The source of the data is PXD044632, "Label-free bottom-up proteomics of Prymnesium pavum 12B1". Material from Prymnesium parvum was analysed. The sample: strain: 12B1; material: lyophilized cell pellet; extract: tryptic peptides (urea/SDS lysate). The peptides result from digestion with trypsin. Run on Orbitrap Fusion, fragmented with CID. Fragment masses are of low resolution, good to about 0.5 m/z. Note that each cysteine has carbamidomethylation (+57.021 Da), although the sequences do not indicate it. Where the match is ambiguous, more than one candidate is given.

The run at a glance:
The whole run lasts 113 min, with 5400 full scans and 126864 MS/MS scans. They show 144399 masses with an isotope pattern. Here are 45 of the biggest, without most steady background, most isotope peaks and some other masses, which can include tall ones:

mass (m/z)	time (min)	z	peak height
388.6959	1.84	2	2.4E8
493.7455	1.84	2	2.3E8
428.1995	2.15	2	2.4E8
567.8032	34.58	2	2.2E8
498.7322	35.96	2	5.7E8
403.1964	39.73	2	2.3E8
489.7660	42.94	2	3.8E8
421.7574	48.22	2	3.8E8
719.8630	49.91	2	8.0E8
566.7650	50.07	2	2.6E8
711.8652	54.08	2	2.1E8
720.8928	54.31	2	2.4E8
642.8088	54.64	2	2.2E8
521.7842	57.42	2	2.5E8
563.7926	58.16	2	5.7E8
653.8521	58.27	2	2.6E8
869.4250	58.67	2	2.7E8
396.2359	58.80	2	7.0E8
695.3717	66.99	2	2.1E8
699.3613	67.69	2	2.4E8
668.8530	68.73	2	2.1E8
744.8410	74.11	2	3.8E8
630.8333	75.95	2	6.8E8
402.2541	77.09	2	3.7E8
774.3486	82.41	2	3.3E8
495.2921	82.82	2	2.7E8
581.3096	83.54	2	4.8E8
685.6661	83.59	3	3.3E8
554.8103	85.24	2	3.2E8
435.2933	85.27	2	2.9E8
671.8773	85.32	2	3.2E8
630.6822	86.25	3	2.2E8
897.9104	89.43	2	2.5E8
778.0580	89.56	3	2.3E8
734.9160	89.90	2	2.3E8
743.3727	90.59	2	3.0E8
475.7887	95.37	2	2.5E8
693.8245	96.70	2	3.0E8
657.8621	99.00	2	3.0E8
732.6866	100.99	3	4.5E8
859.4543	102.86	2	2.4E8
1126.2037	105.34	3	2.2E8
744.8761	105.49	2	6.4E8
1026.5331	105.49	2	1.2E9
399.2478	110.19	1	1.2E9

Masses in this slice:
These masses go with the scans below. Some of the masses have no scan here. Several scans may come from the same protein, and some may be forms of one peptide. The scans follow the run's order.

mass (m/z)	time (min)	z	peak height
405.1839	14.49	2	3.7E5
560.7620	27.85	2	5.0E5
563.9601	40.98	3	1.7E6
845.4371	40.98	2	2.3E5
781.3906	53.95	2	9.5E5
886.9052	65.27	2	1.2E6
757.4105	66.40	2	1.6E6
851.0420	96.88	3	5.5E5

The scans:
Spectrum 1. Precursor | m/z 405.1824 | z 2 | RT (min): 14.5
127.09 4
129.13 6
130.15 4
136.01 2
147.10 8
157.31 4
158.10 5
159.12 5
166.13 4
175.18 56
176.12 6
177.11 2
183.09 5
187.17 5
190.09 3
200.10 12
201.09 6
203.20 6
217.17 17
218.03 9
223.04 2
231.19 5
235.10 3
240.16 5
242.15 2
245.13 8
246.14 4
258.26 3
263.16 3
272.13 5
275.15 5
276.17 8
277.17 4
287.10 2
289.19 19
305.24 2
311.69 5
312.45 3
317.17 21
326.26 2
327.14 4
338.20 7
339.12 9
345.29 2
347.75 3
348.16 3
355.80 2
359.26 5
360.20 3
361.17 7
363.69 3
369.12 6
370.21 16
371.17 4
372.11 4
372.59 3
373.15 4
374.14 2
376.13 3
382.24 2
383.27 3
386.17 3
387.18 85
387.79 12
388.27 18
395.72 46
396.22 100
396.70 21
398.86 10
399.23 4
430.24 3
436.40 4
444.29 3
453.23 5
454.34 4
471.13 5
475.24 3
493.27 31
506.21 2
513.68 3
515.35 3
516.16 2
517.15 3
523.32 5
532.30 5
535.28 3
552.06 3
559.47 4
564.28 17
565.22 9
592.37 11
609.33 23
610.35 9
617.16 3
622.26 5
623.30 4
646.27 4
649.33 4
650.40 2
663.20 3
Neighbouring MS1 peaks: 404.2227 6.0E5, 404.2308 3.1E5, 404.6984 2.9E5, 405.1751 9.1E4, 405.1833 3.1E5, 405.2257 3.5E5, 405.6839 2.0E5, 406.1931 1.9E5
Interpreted peaks:
* 147.10 = y1
* 275.15 = y2
* 493.27 = y4
* 592.37 = y5
* 649.33 = y6
* 317.17 = b3
* 535.28 = b5
* 663.20 = b6
* 475.24 = y4-H2O
* 200.10 = b2-H2O
* 386.17 = b4-H2O
* 646.27 = b6-NH3
* 190.09 = a2
* 289.19 = a3
* 396.22 = precursor-H2O++
Ranking:
#1 CGVSMQK, probability 0.70
#2 none of these, probability 0.30
Protein: UspA domain-containing protein (AB1Y20_006659, A0AB34IYE3), if the peptide is right

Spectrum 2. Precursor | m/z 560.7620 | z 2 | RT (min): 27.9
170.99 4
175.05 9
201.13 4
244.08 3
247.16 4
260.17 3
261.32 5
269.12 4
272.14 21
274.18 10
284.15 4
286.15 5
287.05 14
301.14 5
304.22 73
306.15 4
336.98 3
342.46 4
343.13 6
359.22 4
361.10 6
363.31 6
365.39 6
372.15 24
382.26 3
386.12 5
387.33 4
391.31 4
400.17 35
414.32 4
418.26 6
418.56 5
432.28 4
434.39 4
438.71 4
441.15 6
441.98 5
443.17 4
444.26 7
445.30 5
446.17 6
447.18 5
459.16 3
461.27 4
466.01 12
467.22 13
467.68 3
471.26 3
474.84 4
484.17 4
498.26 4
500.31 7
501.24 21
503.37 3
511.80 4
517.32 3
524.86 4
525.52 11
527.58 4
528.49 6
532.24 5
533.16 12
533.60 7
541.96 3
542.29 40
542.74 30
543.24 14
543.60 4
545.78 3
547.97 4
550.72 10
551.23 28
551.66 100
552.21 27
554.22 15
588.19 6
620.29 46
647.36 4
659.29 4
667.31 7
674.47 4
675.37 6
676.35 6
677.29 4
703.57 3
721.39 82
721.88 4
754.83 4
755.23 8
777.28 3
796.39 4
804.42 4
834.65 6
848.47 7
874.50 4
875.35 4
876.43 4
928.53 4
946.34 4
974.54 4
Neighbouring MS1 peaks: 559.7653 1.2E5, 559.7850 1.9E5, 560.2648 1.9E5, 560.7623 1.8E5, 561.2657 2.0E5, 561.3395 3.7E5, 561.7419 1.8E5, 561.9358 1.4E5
Interpreted peaks:
* 175.05 = y1
* 274.18 = y2
* 418.26 = y4
* 533.16 = y5
* 620.29 = y6
* 721.39 = y7
* 287.05 = b3
* 400.17 = b4
* 501.24 = b5
* 588.19 = b6
* 946.34 = b10
* 269.12 = b3-H2O
* 382.26 = b4-H2O
* 484.17 = b5-NH3
* 372.15 = a4
* 551.66 = precursor-H2O++
Ranking:
#1 GDNLTSDGSVR, probability 0.99
Protein: Altered inheritance of mitochondria protein 24, mitochondrial (AB1Y20_005795, A0AB34J2V2)

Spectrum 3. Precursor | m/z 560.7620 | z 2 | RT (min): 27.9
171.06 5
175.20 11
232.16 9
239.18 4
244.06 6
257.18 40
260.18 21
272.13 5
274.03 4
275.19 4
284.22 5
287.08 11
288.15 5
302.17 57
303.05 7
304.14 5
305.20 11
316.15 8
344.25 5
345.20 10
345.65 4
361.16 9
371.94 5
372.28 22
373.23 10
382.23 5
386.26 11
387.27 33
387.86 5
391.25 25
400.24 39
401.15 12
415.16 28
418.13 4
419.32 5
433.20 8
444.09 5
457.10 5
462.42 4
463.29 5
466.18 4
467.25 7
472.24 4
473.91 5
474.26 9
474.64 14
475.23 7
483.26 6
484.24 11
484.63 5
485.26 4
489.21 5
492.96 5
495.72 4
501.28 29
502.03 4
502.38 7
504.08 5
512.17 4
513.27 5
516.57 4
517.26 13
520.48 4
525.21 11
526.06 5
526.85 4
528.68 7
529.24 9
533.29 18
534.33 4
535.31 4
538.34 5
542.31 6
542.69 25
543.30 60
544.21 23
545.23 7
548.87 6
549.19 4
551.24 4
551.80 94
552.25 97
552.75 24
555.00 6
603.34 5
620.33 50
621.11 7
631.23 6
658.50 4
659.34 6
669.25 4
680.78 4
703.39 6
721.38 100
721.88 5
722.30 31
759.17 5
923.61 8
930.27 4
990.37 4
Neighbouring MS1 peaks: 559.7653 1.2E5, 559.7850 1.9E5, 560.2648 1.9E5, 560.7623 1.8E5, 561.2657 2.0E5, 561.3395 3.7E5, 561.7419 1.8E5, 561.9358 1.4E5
The same precursor as scan 2 and at about the same time. Shared peaks include that scan's b3, b4, b5, y1, y5, y6 and y7.
Interpreted peaks:
* 175.20 = y1
* 361.16 = y3
* 533.29 = y5
* 620.33 = y6
* 721.38 = y7
* 287.08 = b3
* 400.24 = b4
* 501.28 = b5
* 257.18 = y2-NH3
* 344.25 = y3-NH3
* 603.34 = y6-NH3
* 382.23 = b4-H2O
* 483.26 = b5-H2O
* 484.24 = b5-NH3
* 372.28 = a4
* 552.25 = precursor-H2O++
* 401.15 = b4 isotope
* 534.33 = y5 isotope
Ranking:
#1 GDNLTSDGSVR, probability 0.99
Protein: Altered inheritance of mitochondria protein 24, mitochondrial (AB1Y20_005795, A0AB34J2V2)

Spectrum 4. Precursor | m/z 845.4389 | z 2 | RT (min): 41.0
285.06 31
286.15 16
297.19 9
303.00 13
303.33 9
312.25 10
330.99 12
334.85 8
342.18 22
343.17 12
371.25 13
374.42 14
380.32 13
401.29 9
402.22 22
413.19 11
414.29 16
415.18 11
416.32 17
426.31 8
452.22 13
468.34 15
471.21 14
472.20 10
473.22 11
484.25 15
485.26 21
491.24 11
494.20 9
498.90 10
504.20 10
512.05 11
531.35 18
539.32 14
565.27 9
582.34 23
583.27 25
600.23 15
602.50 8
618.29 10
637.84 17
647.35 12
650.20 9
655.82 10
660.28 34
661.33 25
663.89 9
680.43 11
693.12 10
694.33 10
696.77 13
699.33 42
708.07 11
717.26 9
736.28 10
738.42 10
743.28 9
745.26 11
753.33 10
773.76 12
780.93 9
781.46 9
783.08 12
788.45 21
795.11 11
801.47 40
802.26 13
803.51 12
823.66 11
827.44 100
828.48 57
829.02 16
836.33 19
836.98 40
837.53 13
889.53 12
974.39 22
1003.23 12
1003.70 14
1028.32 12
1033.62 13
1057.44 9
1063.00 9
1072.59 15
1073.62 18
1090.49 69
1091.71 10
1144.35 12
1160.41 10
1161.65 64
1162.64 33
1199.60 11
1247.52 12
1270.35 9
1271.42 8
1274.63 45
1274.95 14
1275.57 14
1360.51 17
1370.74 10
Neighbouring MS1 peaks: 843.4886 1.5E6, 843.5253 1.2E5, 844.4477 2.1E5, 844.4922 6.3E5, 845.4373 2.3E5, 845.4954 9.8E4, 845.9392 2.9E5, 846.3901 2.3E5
Interpreted peaks:
* 402.22 = y3
* 531.35 = y4
* 660.28 = y5
* 788.45 = y6
* 889.53 = y7
* 1003.70 = y8
* 1090.49 = y9
* 1161.65 = y10
* 1274.63 = y11
* 795.11 = y14++
* 416.32 = b4
* 600.23 = b6
* 801.47 = b8
* 582.34 = b6-H2O
* 583.27 = b6-NH3
* 285.06 = b3-H2O or y2-H2O
* 303.00 = b3 or y2
* 1370.74 = b13-NH3 or y12-NH3
* 1162.64 = y10 isotope
Ranking:
#1 TNSLLASNTQEEVRK, probability 0.99
Protein: UspA domain-containing protein (AB1Y20_006659, A0AB34IYE3)

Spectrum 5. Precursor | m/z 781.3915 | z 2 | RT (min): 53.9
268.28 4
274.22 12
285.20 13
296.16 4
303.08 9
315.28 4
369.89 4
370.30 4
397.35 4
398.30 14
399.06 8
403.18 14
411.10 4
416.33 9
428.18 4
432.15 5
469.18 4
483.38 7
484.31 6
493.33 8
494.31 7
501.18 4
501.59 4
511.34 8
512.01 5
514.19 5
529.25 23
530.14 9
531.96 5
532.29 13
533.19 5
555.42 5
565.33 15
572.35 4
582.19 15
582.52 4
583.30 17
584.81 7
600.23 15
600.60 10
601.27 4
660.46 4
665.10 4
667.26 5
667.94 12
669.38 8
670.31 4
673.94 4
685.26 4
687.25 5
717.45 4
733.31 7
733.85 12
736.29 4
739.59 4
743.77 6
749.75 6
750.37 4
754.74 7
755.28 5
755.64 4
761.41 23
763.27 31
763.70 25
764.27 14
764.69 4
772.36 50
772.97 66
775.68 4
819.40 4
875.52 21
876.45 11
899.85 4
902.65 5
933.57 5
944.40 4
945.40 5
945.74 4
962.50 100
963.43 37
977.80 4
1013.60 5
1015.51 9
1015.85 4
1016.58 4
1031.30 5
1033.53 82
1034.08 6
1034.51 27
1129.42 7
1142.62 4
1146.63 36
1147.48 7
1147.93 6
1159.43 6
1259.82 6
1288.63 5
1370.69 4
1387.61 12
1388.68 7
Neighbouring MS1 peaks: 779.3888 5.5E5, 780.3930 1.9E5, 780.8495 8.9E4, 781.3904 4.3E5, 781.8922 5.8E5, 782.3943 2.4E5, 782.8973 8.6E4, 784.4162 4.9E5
Against scan 4, the neutral mass is about 128.09 Da lighter. The peaks in common include scan 4's b4 and b6. Moved by the same mass: scan 4's y3 to 274.22 (y2 here), y4 to 403.18 (y3 here), y5 to 532.29 (y4 here), y6 to 660.46 (y5 here), y7 to 761.41 (y6 here).
Interpreted peaks:
* 274.22 = y2
* 403.18 = y3
* 532.29 = y4
* 660.46 = y5
* 761.41 = y6
* 875.52 = y7
* 962.50 = y8
* 1033.53 = y9
* 1146.63 = y10
* 303.08 = b3
* 416.33 = b4
* 529.25 = b5
* 600.23 = b6
* 1288.63 = b12
* 1387.61 = b13
* 944.40 = y8-H2O
* 1015.51 = y9-H2O
* 285.20 = b3-H2O
* 398.30 = b4-H2O
* 511.34 = b5-H2O
* 583.30 = b6-NH3
* 669.38 = b7-H2O
* 1013.60 = b10-NH3
* 1142.62 = b11-NH3
* 1370.69 = b13-NH3
* 572.35 = a6
* 772.36 = precursor-H2O++
* 530.14 = b5 isotope
* 533.19 = y4 isotope
* 876.45 = y7 isotope
* 963.43 = y8 isotope
* 1147.48 = y10 isotope
* 1388.68 = b13 isotope
Ranking:
#1 TNSLLASNTQEEVR, probability 0.99
Protein: UspA domain-containing protein (AB1Y20_006659, A0AB34IYE3)

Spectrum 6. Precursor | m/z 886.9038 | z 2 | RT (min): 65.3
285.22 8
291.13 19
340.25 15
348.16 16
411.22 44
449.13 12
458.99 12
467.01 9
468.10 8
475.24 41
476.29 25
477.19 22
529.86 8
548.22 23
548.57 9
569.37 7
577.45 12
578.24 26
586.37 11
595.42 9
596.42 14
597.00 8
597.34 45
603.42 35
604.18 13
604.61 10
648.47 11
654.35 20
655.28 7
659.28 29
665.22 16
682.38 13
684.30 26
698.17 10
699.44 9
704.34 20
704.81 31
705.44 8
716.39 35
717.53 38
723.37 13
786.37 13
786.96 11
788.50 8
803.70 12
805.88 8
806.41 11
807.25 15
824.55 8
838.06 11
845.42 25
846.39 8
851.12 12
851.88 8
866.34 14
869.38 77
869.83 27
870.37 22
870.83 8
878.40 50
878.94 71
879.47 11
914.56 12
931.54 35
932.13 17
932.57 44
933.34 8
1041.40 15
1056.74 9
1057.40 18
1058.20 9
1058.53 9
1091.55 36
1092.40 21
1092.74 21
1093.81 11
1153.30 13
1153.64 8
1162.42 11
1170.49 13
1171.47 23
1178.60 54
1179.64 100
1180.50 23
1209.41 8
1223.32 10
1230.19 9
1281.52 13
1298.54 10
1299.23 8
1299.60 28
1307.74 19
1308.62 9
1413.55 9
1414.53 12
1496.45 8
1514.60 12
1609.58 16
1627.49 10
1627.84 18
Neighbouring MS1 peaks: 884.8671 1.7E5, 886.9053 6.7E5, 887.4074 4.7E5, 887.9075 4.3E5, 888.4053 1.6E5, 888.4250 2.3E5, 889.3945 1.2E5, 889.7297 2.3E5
Interpreted peaks:
* 475.24 = y4
* 603.42 = y5
* 716.39 = y6
* 931.54 = y8
* 1091.55 = y9
* 1178.60 = y10
* 704.81 = y12++
* 682.38 = b6
* 1057.40 = b9
* 1170.49 = b10
* 1298.54 = b11
* 586.37 = y5-NH3
* 699.44 = y6-NH3
* 348.16 = b3-H2O
* 449.13 = b4-H2O
* 578.24 = b5-NH3
* 665.22 = b6-NH3
* 1281.52 = b11-NH3
* 1496.45 = b13-NH3
* 878.40 = precursor-H2O++
* 1092.40 = y9 isotope
Ranking:
#1 DSYTQSCSQLQNTIK, probability 0.99
Protein: UspA domain-containing protein (AB1Y20_006659, A0AB34IYE3)

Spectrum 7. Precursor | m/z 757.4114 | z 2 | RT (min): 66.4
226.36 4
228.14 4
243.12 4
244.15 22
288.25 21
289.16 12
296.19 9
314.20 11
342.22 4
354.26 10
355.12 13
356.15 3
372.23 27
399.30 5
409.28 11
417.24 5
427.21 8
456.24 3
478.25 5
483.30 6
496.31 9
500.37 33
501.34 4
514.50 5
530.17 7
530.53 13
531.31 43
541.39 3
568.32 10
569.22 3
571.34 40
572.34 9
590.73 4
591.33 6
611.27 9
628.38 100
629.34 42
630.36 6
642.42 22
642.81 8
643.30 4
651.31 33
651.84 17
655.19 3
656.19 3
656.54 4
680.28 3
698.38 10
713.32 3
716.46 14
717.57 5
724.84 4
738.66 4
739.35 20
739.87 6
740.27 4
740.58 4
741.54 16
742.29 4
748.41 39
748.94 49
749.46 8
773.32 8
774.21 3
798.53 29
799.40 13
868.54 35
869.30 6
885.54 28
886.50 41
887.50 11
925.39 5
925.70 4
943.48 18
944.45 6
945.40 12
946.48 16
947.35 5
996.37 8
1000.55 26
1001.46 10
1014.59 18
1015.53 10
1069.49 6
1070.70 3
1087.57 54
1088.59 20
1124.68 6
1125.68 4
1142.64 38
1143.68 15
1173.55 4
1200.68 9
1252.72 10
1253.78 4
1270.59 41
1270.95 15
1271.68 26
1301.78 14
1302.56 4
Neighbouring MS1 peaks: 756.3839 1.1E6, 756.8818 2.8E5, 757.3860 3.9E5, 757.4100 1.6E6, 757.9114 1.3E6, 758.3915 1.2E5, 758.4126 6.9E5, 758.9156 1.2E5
Interpreted peaks:
* 244.15 = y2
* 372.23 = y3
* 500.37 = y4
* 571.34 = y5
* 628.38 = y6
* 741.54 = y7
* 798.53 = y8
* 885.54 = y9
* 1000.55 = y10
* 1087.57 = y11
* 1200.68 = y12
* 1301.78 = y13
* 651.31 = y13++
* 314.20 = b3
* 427.21 = b4
* 514.50 = b5
* 716.46 = b7
* 773.32 = b8
* 886.50 = b9
* 943.48 = b10
* 1014.59 = b11
* 1142.64 = b12
* 1270.59 = b13
* 354.26 = y3-H2O
* 483.30 = y4-NH3
* 1069.49 = y11-H2O
* 296.19 = b3-H2O
* 409.28 = b4-H2O
* 496.31 = b5-H2O
* 698.38 = b7-H2O
* 868.54 = b9-H2O
* 1124.68 = b12-H2O
* 1252.72 = b13-H2O
* 399.30 = a4
* 611.27 = y6-NH3 or b6-H2O
* 748.41 = precursor-H2O++
* 501.34 = y4 isotope
* 572.34 = y5 isotope
* 717.57 = b7 isotope
* 774.21 = b8 isotope
* 799.40 = y8 isotope
* 887.50 = b9 isotope
* 944.45 = b10 isotope
* 1001.46 = y10 isotope
* 1015.53 = b11 isotope
* 1088.59 = y11 isotope
* 1143.68 = b12 isotope
Ranking:
#1 IVTLSDSGLGAQQPK, probability 0.99
Protein: Derlin (AB1Y20_005885, A0AB34J297)

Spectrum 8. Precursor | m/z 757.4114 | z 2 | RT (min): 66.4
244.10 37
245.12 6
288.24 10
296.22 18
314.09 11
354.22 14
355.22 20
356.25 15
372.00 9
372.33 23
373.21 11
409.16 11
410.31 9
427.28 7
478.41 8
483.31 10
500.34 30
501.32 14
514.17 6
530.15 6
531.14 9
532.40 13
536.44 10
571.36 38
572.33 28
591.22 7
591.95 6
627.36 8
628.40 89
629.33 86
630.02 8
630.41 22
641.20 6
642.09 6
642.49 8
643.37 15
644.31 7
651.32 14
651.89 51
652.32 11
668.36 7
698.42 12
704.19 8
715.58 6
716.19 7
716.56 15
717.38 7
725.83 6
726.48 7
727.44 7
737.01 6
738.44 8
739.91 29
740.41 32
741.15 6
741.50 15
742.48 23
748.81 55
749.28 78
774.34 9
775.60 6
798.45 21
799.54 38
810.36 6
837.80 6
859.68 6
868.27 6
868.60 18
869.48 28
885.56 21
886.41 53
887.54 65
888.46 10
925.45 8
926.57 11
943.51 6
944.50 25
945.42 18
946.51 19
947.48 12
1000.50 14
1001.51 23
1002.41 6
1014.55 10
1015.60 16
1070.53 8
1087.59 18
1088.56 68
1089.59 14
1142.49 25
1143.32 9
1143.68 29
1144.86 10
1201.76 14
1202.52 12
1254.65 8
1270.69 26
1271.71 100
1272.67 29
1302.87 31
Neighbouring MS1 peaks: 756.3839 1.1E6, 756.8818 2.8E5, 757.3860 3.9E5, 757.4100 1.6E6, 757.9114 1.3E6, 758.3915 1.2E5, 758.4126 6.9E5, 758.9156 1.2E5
The same precursor as scan 7 and at about the same time. Recurring here: that scan's y4, y5, y6, y8, y9, y10, y11 and y13++.
Interpreted peaks:
* 244.10 = y2
* 372.33 = y3
* 500.34 = y4
* 571.36 = y5
* 628.40 = y6
* 798.45 = y8
* 885.56 = y9
* 1000.50 = y10
* 1087.59 = y11
* 651.32 = y13++
* 314.09 = b3
* 427.28 = b4
* 514.17 = b5
* 716.56 = b7
* 886.41 = b9
* 943.51 = b10
* 1014.55 = b11
* 1142.49 = b12
* 1270.69 = b13
* 354.22 = y3-H2O
* 355.22 = y3-NH3
* 483.31 = y4-NH3
* 1070.53 = y11-NH3
* 296.22 = b3-H2O
* 409.16 = b4-H2O
* 698.42 = b7-H2O
* 925.45 = b10-H2O
* 868.60 = b9-H2O or y9-NH3
* 748.81 = precursor-H2O++
* 749.28 = precursor-NH3++
* 501.32 = y4 isotope
* 717.38 = b7 isotope
* 1143.32 = b12 isotope
Ranking:
#1 IVTLSDSGLGAQQPK, probability 0.99
Protein: Derlin (AB1Y20_005885, A0AB34J297)

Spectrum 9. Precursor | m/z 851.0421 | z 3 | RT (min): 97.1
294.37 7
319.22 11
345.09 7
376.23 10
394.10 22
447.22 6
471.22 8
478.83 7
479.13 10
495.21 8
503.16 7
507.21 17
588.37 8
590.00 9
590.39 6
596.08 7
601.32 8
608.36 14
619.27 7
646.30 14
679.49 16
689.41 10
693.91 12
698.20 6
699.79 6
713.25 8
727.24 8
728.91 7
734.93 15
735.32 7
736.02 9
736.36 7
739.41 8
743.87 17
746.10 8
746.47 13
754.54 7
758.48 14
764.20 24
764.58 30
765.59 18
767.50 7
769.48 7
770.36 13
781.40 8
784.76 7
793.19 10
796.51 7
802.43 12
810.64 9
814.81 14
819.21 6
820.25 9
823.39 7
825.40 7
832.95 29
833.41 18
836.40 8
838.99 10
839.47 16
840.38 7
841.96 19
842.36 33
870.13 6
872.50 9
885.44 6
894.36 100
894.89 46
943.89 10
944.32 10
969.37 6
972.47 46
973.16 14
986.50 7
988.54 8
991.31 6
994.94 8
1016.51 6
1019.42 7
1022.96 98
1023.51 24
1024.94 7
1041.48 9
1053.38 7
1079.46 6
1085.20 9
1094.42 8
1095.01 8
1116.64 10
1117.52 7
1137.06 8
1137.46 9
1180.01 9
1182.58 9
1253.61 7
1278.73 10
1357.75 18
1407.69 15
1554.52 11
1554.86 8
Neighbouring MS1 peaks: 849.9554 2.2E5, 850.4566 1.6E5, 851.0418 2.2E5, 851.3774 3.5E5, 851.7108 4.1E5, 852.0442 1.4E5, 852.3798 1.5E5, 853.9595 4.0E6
Interpreted peaks:
* 781.40 = y6
* 796.51 = y14++
* 894.36 = y16++
* 943.89 = y17++
* 972.47 = y18++
* 1022.96 = y19++
* 1079.46 = y20++
* 1137.46 = y21++
* 758.48 = y21+++
* 394.10 = b3
* 507.21 = b4
* 608.36 = b5
* 764.58 = b7
* 728.91 = b13++
* 1180.01 = b22-H2O++
* 833.41 = a8
* 765.59 = b7 isotope
Ranking:
#1 YDDITGVPVMDHIGSVAGECMER, probability 0.90
Protein: UspA domain-containing protein (AB1Y20_006659, A0AB34IYE3)

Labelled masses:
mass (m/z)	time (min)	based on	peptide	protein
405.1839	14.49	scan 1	CGVSMQK (uncertain)	UspA domain-containing protein (A0AB34IYE3), if the peptide is right
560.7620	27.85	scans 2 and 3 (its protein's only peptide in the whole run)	GDNLTSDGSVR	Altered inheritance of mitochondria protein 24, mitochondrial (A0AB34J2V2) (rests on one peptide)
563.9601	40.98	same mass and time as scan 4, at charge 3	TNSLLASNTQEEVRK	UspA domain-containing protein (A0AB34IYE3)
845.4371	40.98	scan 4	TNSLLASNTQEEVRK	UspA domain-containing protein (A0AB34IYE3)
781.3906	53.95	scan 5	TNSLLASNTQEEVR	UspA domain-containing protein (A0AB34IYE3)
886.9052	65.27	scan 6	DSYTQSCSQLQNTIK	UspA domain-containing protein (A0AB34IYE3)
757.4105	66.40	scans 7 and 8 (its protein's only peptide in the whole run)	IVTLSDSGLGAQQPK	Derlin (A0AB34J297) (rests on one peptide)
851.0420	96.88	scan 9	YDDITGVPVMDHIGSVAGECMER	UspA domain-containing protein (A0AB34IYE3)

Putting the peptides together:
- Scans 4, 5, 6 and 9: 4 peptides of UspA domain-containing protein (AB1Y20_006659, A0AB34IYE3). These scans cover residues 112-126, 174-196 and 284-298 of its 368 residues. Scan 1 may belong here too.